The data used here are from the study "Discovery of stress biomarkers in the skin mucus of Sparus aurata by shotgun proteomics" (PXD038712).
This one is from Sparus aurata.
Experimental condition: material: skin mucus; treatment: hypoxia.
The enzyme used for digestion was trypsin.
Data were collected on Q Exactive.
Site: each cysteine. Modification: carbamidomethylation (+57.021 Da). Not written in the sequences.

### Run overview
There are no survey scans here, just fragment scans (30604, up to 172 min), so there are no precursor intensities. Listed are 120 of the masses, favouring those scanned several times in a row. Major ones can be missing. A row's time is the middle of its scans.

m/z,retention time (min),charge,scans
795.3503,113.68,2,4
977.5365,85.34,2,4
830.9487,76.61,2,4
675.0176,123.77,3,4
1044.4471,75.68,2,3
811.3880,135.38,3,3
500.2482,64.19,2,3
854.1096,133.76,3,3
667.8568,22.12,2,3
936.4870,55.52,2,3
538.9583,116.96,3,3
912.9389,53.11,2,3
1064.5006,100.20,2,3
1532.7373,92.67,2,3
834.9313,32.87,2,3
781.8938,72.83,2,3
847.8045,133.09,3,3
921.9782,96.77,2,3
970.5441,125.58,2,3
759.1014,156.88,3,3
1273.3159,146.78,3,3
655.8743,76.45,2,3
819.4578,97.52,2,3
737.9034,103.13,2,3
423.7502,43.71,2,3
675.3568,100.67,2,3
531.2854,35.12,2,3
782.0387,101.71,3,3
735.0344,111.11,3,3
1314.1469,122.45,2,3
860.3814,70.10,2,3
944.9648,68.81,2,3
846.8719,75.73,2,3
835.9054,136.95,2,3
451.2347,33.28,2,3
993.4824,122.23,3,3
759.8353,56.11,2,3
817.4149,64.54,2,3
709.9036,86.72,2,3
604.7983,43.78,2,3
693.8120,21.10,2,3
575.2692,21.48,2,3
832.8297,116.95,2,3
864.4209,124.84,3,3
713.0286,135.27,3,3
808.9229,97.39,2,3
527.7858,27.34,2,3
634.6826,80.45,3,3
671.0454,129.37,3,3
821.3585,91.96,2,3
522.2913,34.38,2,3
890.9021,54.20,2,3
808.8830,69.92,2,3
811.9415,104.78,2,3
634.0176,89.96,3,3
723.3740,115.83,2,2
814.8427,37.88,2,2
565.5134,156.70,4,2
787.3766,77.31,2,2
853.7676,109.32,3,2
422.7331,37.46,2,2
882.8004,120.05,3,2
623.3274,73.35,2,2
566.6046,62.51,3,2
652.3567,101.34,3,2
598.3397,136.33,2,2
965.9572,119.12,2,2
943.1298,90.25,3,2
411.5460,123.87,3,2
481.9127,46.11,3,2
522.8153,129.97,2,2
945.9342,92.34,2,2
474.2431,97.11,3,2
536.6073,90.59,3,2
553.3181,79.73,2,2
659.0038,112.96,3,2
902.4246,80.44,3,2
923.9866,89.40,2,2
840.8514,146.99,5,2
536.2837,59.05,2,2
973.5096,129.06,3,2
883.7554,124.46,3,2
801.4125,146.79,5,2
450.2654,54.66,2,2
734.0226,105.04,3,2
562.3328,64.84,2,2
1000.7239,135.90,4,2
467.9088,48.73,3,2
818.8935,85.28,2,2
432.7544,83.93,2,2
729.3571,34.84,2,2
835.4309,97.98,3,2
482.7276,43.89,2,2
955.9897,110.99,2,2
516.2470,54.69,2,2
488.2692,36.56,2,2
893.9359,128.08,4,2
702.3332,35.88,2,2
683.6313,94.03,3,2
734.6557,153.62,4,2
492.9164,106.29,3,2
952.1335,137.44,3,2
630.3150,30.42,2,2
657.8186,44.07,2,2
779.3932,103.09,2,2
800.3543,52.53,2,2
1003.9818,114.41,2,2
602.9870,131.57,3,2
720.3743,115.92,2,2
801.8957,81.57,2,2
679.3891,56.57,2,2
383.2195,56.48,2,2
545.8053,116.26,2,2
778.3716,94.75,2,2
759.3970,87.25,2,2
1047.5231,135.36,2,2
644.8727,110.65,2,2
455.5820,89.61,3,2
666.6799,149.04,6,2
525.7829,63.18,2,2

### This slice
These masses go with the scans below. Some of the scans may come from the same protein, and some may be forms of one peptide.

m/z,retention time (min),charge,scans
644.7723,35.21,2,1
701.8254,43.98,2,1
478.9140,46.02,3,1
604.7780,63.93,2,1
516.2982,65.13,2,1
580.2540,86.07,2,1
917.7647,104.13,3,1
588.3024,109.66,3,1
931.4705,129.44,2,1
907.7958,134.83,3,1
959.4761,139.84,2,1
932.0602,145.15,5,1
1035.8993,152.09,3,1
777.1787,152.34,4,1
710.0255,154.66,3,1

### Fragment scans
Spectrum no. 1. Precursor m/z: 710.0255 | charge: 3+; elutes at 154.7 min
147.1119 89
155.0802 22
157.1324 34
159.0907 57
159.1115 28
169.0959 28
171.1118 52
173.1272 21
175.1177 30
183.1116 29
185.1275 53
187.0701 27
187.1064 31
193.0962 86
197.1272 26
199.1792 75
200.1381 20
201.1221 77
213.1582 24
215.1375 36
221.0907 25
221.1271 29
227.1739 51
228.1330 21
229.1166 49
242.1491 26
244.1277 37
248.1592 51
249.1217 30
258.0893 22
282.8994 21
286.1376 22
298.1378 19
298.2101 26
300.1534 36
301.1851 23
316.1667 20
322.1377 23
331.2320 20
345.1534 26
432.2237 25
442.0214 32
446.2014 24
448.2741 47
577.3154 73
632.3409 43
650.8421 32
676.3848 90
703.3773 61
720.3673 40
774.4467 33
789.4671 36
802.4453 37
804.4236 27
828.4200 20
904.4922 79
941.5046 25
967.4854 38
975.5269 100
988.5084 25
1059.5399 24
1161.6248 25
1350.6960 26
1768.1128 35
Ions assigned:
147.1119 y1
248.1592 y2
448.2741 y4
577.3154 y5
676.3848 y6
789.4671 y7
904.4922 y8
975.5269 y9
1161.6248 y11
221.0907 b2
322.1377 b3
193.0962 a2
242.1491 internal AIG
286.1376 internal VAD
300.1534 internal ADL
345.1534 internal SWA
446.2014 internal TSWA
159.0907 W immonium
Match: GYTSWAIGMSVADLVESITK
Posterior probability: 99%
Could also be: none found
Protein: L-lactate dehydrogenase (LDHA, A0A671XTK9)

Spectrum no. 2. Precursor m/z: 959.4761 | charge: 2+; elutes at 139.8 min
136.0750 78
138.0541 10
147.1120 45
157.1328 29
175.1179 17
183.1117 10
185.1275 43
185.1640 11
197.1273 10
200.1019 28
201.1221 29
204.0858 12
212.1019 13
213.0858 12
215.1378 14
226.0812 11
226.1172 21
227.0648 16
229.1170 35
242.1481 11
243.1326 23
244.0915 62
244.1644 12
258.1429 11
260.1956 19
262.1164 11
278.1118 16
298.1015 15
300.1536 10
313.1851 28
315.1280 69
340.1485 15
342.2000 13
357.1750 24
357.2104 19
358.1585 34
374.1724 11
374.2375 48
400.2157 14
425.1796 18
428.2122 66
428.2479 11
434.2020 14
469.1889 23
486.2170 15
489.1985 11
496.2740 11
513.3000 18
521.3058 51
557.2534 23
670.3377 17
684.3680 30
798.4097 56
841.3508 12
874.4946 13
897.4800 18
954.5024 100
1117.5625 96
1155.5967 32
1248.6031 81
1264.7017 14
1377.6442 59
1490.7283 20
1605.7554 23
Ions assigned:
147.1120 y1
260.1956 y2
374.2375 y3
521.3058 y4
684.3680 y5
798.4097 y6
897.4800 y7
954.5024 y8
1117.5625 y9
1248.6031 y10
1377.6442 y11
1490.7283 y12
1605.7554 y13
185.1275 b2
313.1851 b3
428.2122 b4
670.3377 b6
357.2104 y3-NH3
157.1328 a2
400.2157 a4
200.1019 internal AQ
201.1221 internal DL-CO
215.1378 internal LE-CO
229.1170 internal DL
243.1326 internal LE
244.0915 internal QD
262.1164 internal FN
278.1118 internal NY
315.1280 internal AQD
340.1485 internal DLE-H2O
357.1750 internal QDL
358.1585 internal DLE
374.1724 internal LEM
425.1796 internal NYF
434.2020 internal YGVN
486.2170 internal QDLE
489.1985 internal DLEM
136.0750 Y immonium
Match: IAQDLEMYGVNYFNIK
Posterior probability: 99%
Could also be: none found
Protein: Moesin a (MSN, A0A671WQX7)

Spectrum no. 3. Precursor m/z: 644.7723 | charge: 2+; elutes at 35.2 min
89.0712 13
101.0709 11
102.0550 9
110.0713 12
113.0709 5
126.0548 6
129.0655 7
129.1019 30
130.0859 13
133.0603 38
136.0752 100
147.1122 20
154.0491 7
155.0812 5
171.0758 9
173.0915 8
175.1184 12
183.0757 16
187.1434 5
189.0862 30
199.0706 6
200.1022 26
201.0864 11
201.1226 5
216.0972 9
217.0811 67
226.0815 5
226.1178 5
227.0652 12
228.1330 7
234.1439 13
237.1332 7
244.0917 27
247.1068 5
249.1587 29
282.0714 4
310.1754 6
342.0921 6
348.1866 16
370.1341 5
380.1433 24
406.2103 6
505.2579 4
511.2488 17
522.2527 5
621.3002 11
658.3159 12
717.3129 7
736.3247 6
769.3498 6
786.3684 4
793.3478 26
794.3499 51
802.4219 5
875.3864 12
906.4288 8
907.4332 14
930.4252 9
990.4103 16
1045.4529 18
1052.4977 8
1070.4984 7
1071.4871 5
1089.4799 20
Ions assigned:
147.1122 y1
234.1439 y2
348.1866 y3
511.2488 y4
658.3159 y5
786.3684 y6
930.4252 y8
1045.4529 y9
244.0917 b2
129.1019 y1-H2O
130.0859 y1-NH3
769.3498 y6-NH3
226.0815 b2-H2O
227.0652 b2-NH3
342.0921 b3-NH3
216.0972 a2
101.0709 Q immonium
136.0752 Y immonium
Match: DQDGSQFYNSK
Posterior probability: 90%
Could also be: none found
Protein: CD2 antigen cytoplasmic tail-binding protein 2 (cd2bp2, A0A671YD74)
Probably mixed in: SEYIGDGSACVK [z=2] - b2 217.0811, b3 380.1433, y3 406.2103, y6 621.3002, y7 736.3247, y8 793.3478, y9 906.4288

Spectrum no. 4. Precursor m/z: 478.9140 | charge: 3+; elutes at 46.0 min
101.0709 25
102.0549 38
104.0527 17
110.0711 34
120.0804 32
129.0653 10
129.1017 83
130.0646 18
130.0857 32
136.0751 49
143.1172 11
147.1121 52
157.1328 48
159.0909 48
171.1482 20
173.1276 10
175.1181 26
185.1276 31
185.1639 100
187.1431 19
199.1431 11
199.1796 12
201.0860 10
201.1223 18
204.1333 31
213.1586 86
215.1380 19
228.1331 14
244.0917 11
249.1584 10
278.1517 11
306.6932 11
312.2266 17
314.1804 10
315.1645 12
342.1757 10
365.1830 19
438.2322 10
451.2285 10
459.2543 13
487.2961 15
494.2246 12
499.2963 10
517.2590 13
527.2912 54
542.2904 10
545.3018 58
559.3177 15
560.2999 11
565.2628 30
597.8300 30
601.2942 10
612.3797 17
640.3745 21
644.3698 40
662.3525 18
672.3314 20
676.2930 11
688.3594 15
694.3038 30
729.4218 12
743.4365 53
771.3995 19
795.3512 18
Ions assigned:
147.1121 y1
278.1517 y2
365.1830 y3
494.2246 y4
565.2628 y5
694.3038 y6
795.3512 y7
527.2912 b4
640.3745 b5
129.1017 y1-H2O
130.0857 y1-NH3
676.2930 y6-H2O
499.2963 a4
612.3797 a5
101.0709 Q immonium
102.0549 E immonium
104.0527 M immonium
Match: LREQLTEAESMK
Posterior probability: 99%
Could also be: none found
Protein: Kinesin family member 13B (KIF13B, A0A671XLT9)

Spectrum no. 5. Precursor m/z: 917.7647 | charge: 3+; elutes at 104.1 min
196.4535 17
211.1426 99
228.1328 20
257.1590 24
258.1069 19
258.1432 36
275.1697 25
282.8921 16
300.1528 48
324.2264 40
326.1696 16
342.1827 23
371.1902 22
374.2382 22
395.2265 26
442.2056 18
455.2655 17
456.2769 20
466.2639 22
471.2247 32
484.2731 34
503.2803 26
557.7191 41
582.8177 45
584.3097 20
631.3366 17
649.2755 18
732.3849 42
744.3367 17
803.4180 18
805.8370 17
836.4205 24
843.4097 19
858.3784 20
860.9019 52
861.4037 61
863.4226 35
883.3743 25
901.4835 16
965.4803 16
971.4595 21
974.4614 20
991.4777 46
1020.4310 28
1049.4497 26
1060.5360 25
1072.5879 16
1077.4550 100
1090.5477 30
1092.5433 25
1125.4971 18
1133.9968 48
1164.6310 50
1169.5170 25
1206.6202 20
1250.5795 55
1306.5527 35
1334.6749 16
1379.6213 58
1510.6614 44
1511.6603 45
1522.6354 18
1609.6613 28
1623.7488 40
Ions assigned: -
Match: unassigned

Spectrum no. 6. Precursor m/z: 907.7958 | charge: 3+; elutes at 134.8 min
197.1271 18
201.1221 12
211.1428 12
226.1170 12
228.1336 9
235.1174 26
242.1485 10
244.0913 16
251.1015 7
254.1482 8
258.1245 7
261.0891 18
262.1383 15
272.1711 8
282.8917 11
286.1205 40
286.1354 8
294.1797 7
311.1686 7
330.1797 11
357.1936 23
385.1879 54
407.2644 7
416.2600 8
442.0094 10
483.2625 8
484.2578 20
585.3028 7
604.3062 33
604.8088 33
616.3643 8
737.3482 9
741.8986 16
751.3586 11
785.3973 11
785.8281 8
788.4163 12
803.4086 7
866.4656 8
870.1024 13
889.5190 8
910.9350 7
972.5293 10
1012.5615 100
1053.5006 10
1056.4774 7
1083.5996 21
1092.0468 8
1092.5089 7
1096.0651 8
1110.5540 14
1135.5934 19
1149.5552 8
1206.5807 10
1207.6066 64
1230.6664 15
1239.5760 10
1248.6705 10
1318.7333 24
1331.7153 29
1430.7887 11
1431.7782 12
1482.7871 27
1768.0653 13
Ions assigned:
262.1383 y2
616.3643 y5
788.4163 y7
972.5293 y9
1135.5934 y10
1248.6705 y11
1482.7871 y13
741.8986 y13 2+
1092.0468 y19 2+
1149.5552 y20 2+
1206.5807 y21 2+
870.1024 y23 3+
211.1428 b2
1239.5760 b11
737.3482 b13 2+
910.9350 b16 2+
1053.5006 b19 2+
357.1936 y6-H2O 2+
1230.6664 y11-H2O
242.1485 internal AIG
311.1686 internal PVN
Match: IPVNDEEQTNVPHIYAIGDILQDK
Posterior probability: 99%
Could also be: none found
Protein: thioredoxin-disulfide reductase (NADPH) (TXNRD3, A0A671UZH0)

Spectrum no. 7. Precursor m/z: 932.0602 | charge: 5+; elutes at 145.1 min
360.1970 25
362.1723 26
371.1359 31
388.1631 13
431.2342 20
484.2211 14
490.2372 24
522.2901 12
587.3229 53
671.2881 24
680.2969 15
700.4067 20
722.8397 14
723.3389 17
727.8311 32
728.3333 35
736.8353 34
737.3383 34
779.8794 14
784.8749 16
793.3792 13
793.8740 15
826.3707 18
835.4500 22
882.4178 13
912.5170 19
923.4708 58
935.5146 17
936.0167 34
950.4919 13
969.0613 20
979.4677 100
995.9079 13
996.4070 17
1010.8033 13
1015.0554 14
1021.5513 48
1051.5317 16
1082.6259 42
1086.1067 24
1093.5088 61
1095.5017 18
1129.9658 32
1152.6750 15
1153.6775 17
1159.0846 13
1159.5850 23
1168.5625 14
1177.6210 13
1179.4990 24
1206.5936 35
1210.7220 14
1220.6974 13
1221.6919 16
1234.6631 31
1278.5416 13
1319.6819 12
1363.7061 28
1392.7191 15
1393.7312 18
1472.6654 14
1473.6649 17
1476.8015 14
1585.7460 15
Ions assigned: -
Match: unknown

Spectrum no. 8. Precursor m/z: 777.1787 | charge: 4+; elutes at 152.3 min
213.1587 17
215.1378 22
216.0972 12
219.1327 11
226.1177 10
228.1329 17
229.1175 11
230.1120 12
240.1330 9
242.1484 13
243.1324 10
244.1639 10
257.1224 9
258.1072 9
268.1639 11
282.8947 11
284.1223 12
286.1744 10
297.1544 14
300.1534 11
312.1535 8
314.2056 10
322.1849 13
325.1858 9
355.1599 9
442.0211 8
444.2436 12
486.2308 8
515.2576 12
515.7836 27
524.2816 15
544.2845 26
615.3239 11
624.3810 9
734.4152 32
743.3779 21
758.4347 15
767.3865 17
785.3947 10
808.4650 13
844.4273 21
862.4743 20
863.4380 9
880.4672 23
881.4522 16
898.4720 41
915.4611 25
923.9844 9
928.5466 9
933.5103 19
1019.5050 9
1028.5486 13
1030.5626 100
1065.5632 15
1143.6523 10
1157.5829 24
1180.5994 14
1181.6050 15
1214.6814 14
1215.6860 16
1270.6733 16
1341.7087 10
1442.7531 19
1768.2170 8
Ions assigned:
322.1849 y2
226.1177 y3 2+
734.4152 y6
862.4743 y7
933.5103 y8
1030.5626 y9
515.7836 y9 2+
1143.6523 y10
1214.6814 y11
515.2576 b6
785.3947 b10
898.4720 b11
1180.5994 b15
767.3865 b10-H2O
880.4672 b11-H2O
228.1329 internal GGI
242.1484 internal AGL
257.1224 internal QAG
268.1639 internal GIP
286.1744 internal TIA
297.1544 internal PAQ
325.1858 internal GGIP
524.2816 internal PGAGLQ
1181.6050 b15 isotope
1215.6860 y11 isotope
Match: GPGFGVGVGGIPGAGLQAGQTIALPAQGLIEFR
Posterior probability: 90%
Could also be: none found
Protein: Purine rich element binding protein B (PURB, A0A671X7F6)
Probably mixed in: ADIWSFGITAIELATGAAPYHK [z=3] - b3 300.1534, b4 486.2308, y4 544.2845, y5 615.3239, y7 743.3779, y8 844.4273, y9 915.4611, y10 1028.5486, y11 1157.5829, y12 1270.6733, y13 1341.7087, y14 1442.7531

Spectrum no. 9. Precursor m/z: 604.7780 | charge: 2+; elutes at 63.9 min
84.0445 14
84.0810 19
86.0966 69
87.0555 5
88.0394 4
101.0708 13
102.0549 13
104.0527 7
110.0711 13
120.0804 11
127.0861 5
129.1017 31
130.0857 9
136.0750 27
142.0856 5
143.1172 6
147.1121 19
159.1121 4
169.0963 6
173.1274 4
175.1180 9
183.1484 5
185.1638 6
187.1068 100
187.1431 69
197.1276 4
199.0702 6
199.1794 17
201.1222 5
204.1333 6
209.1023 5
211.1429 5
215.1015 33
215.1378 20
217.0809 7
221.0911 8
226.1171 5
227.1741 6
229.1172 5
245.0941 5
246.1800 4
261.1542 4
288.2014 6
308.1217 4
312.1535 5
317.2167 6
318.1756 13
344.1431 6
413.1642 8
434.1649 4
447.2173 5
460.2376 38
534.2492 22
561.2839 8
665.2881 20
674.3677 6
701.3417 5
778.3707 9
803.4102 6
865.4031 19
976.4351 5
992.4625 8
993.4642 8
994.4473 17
Ions assigned:
147.1121 y1
261.1542 y2
318.1756 y3
447.2173 y4
534.2492 y5
665.2881 y6
778.3707 y7
865.4031 y8
994.4473 y9
215.1015 b2
344.1431 b3
129.1017 y1-H2O
130.0857 y1-NH3
976.4351 y9-H2O
413.1642 b4-H2O
88.0394 a1
187.1068 a2
173.1274 internal SL-CO
199.0702 internal ES-H2O
201.1222 internal SL
217.0809 internal ES
229.1172 internal VE
84.0445 E-H2O immonium
84.0810 K-NH3 immonium
86.0966 L/I immonium
87.0555 N immonium
102.0549 E immonium
104.0527 M immonium
Match: DVESLMSEGNK
Posterior probability: 99%
Could also be: none found
Protein: Kinesin family member 13B (KIF13B, A0A671XLT9)

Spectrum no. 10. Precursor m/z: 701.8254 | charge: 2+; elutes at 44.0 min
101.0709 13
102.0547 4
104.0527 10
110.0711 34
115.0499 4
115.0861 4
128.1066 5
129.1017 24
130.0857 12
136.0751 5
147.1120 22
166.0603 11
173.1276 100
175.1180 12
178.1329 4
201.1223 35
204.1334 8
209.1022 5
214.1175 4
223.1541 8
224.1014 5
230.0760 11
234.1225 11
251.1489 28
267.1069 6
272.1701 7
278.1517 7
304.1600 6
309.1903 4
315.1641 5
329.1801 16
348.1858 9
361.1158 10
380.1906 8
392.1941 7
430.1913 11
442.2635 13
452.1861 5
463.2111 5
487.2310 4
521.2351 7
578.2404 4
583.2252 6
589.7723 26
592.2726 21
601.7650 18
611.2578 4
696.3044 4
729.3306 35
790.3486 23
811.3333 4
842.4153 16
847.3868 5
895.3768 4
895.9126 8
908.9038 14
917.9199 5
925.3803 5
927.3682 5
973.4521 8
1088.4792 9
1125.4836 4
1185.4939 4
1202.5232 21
Ions assigned:
147.1120 y1
278.1517 y2
392.1941 y3
521.2351 y4
592.2726 y5
729.3306 y6
842.4153 y7
973.4521 y8
487.2310 y8 2+
1088.4792 y9
1202.5232 y10
601.7650 y10 2+
201.1223 b2
315.1641 b3
430.1913 b4
1125.4836 b10
129.1017 y1-H2O
130.0857 y1-NH3
1185.4939 y10-NH3
173.1276 a2
209.1022 internal HA
214.1175 internal VN
223.1541 internal IH-CO
230.0760 internal ND
251.1489 internal IH
361.1158 internal NDM
452.1861 internal HAEN
102.0547 E immonium
104.0527 M immonium
110.0711 H immonium
Match: TVNDMIHAENMK
Posterior probability: 99%
Could also be: none found
Protein: Moesin a (MSN, A0A671WQX7)

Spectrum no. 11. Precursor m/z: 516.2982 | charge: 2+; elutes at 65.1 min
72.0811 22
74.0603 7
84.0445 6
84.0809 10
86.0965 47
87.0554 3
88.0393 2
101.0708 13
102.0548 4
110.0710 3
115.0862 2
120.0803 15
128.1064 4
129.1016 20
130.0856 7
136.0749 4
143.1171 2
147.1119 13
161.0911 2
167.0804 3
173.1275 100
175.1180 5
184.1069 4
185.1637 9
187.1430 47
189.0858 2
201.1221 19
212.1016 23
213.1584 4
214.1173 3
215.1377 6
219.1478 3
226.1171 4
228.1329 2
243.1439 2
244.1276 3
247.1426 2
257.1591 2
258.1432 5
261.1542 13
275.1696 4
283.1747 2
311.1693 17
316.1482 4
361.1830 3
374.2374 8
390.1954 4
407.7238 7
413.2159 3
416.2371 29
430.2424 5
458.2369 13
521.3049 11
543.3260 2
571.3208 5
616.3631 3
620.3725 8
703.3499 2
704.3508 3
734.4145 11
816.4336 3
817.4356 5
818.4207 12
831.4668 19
Ions assigned:
147.1119 y1
261.1542 y2
374.2374 y3
521.3049 y4
620.3725 y5
734.4145 y6
831.4668 y7
416.2371 y7 2+
201.1221 b2
129.1016 y1-H2O
130.0856 y1-NH3
243.1439 y2-H2O
244.1276 y2-NH3
407.7238 y7-NH3 2+
74.0603 a1
173.1275 a2
184.1069 internal PN-CO
212.1016 internal PN
214.1173 internal NV
219.1478 internal VF-CO
228.1329 internal IN
247.1426 internal VF
311.1693 internal VPN
361.1830 internal NVF
458.2369 internal PNVF
571.3208 internal PNVFI
72.0811 V immonium
84.0809 K-NH3 immonium
86.0965 L/I immonium
87.0554 N immonium
120.0803 F immonium
Match: TVPNVFINK
Posterior probability: 99%
Could also be: none found
Protein: thioredoxin-disulfide reductase (NADPH) (TXNRD3, A0A671UZH0)

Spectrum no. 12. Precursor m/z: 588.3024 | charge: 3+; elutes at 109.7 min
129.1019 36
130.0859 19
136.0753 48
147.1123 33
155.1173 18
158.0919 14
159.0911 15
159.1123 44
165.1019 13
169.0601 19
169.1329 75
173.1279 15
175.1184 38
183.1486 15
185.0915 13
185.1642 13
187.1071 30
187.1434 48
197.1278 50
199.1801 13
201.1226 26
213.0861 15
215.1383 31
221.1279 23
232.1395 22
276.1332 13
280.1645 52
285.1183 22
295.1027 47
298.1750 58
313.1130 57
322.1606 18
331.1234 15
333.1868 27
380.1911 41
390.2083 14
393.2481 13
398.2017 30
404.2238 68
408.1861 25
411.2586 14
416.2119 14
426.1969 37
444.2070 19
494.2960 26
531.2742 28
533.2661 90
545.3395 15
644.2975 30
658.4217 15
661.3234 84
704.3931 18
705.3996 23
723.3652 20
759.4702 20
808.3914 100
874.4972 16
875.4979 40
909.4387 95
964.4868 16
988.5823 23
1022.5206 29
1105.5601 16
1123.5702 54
Ions assigned:
175.1184 y1
232.1395 y2
333.1868 y3
404.2238 y4
533.2661 y5
661.3234 y6
808.3914 y7
909.4387 y8
1022.5206 y9
1123.5702 y10
331.1234 b4
444.2070 b5
158.0919 y1-NH3
644.2975 y6-NH3
322.1606 y6-H2O 2+
1105.5601 y10-H2O
169.0601 b2-H2O
313.1130 b4-H2O
426.1969 b5-H2O
723.3652 b8-H2O
416.2119 a5
169.1329 internal PV-CO
173.1279 internal SI-CO
187.1434 internal TL-CO
197.1278 internal PV
201.1226 internal SI
215.1383 internal TL
276.1332 internal FQ
280.1645 internal SIP-H2O
298.1750 internal SIP
411.2586 internal IPVT
Match: EGGSIPVTLTFQEATGR
Posterior probability: 99%
Could also be: none found
Protein: Cytosolic non-specific dipeptidase (CNDP2, A0A671W6L7)

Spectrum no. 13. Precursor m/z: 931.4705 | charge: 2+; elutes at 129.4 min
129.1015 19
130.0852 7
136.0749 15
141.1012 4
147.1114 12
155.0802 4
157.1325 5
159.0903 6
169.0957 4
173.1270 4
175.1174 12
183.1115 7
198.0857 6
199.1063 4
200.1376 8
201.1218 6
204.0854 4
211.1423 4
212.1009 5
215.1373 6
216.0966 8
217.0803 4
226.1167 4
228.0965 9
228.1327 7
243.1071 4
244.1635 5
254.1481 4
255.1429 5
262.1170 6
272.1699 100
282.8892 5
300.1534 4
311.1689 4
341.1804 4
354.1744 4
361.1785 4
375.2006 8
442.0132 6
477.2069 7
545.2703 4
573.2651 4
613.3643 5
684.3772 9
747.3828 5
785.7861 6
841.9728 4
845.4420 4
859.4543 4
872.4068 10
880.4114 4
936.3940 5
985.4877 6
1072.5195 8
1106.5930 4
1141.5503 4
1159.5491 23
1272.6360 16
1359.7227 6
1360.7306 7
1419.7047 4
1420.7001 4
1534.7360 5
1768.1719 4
Ions assigned:
175.1174 y1
272.1699 y2
872.4068 y7
985.4877 y8
1072.5195 y9
1159.5491 y10
1272.6360 y11
1419.7047 y12
201.1218 b2
255.1429 y2-NH3
1141.5503 y10-H2O
183.1115 b2-H2O
311.1689 b3-H2O
573.2651 b5-NH3
173.1270 a2
198.0857 internal SQ-H2O
200.1376 internal IN-CO
216.0966 internal SQ
228.1327 internal IN
243.1071 internal QN
262.1170 internal NF
375.2006 internal NFL
477.2069 internal SQNF
1420.7001 y12 isotope
Match: ISQNFLSSINEEIDPR
Posterior probability: 99%
Could also be: none found
Protein: ABR activator of RhoGEF and GTPase (ABR, A0A671YJU5)

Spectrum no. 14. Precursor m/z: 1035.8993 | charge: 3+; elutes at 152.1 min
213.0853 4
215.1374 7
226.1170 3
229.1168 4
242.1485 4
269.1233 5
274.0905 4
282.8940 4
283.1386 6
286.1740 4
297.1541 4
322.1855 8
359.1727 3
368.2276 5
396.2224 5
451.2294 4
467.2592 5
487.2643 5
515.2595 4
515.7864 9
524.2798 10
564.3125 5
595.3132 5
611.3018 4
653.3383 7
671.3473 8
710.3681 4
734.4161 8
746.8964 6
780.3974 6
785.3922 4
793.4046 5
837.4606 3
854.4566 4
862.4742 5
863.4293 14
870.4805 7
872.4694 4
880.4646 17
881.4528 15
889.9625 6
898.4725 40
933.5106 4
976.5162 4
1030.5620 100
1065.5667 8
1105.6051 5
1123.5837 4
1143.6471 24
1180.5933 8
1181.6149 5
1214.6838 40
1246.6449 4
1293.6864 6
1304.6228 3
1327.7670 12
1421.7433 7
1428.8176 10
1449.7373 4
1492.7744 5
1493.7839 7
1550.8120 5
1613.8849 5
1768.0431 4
The same neutral mass as scan 8, at another charge and at about the same time. The peaks in common include scan 8's y3 2+, y6, y7, y8, y9, y9 2+, y10 and y11.
Ions assigned:
322.1855 y2
451.2294 y3
226.1170 y3 2+
564.3125 y4
734.4161 y6
862.4742 y7
933.5106 y8
467.2592 y8 2+
1030.5620 y9
515.7864 y9 2+
1143.6471 y10
1214.6838 y11
1327.7670 y12
1428.8176 y13
1613.8849 y15
359.1727 b4
515.2595 b6
671.3473 b8
785.3922 b10
898.4725 b11
1123.5837 b14
1180.5933 b15
1293.6864 b16
1421.7433 b17
1492.7744 b18
653.3383 b8-H2O
880.4646 b11-H2O
487.2643 a6
870.4805 a11
215.1374 internal TI
242.1485 internal LQ
283.1386 internal PGAG
286.1740 internal TIA
297.1541 internal PAQ
396.2224 internal PGAGL
524.2798 internal PGAGLQ
1493.7839 b18 isotope
Match: GPGFGVGVGGIPGAGLQAGQTIALPAQGLIEFR
Posterior probability: 99%
Could also be: none found
Protein: Purine rich element binding protein B (PURB, A0A671X7F6)

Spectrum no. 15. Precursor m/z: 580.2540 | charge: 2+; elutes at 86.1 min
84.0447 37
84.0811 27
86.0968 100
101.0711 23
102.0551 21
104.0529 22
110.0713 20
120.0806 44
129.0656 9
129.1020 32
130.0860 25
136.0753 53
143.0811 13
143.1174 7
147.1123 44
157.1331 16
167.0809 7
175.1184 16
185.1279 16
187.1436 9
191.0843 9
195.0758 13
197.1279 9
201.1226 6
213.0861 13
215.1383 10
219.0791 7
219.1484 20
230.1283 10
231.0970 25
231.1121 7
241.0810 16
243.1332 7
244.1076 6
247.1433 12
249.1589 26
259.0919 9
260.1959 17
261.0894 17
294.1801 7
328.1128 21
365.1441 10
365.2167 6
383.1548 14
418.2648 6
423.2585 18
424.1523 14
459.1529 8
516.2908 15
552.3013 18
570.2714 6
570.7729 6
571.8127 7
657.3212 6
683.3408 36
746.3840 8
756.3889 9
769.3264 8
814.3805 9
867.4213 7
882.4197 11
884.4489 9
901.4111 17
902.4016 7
Ions assigned:
147.1123 y1
260.1959 y2
423.2585 y3
552.3013 y4
683.3408 y5
814.3805 y6
901.4111 y7
259.0919 b2
129.1020 y1-H2O
130.0860 y1-NH3
241.0810 b2-H2O
328.1128 b3-H2O
459.1529 b4-H2O
102.0551 a1
231.0970 a2
191.0843 internal SM-CO
219.0791 internal SM
261.0894 internal ME
424.1523 internal MEY
84.0447 E-H2O immonium
84.0811 K-NH3 immonium
86.0968 L/I immonium
104.0529 M immonium
136.0753 Y immonium
Match: EESMMEYLK
Posterior probability: 99%
Could also be: none found
Protein: Moesin a (MSN, A0A671WQX7)

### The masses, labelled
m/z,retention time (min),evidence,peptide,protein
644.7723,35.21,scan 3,DQDGSQFYNSK,cd2bp2
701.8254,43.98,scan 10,TVNDMIHAENMK,MSN
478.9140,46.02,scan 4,LREQLTEAESMK,KIF13B
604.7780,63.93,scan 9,DVESLMSEGNK,KIF13B
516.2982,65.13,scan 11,TVPNVFINK,TXNRD3
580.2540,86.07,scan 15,EESMMEYLK,MSN
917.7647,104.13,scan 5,no label,-
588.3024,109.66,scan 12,EGGSIPVTLTFQEATGR,CNDP2
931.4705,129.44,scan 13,ISQNFLSSINEEIDPR,ABR
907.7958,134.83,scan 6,IPVNDEEQTNVPHIYAIGDILQDK,TXNRD3
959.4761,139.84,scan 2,IAQDLEMYGVNYFNIK,MSN
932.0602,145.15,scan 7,no label,-
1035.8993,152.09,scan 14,GPGFGVGVGGIPGAGLQAGQTIALPAQGLIEFR,PURB
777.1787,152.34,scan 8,GPGFGVGVGGIPGAGLQAGQTIALPAQGLIEFR,PURB
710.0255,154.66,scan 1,GYTSWAIGMSVADLVESITK,LDHA

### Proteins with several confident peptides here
- Scans 2, 10 and 15: 3 peptides of Moesin a (MSN, A0A671WQX7). These scans cover residues 201-225 and 557-568 of its 595 residues.
- Scans 4 and 9: 2 peptides of Kinesin family member 13B (KIF13B, A0A671XLT9). These scans cover residues 201-211 and 383-394 of its 2050 residues.
- Scans 6 and 11: 2 peptides of thioredoxin-disulfide reductase (NADPH) (TXNRD3, A0A671UZH0). These scans cover residues 90-98 and 432-455 of its 608 residues.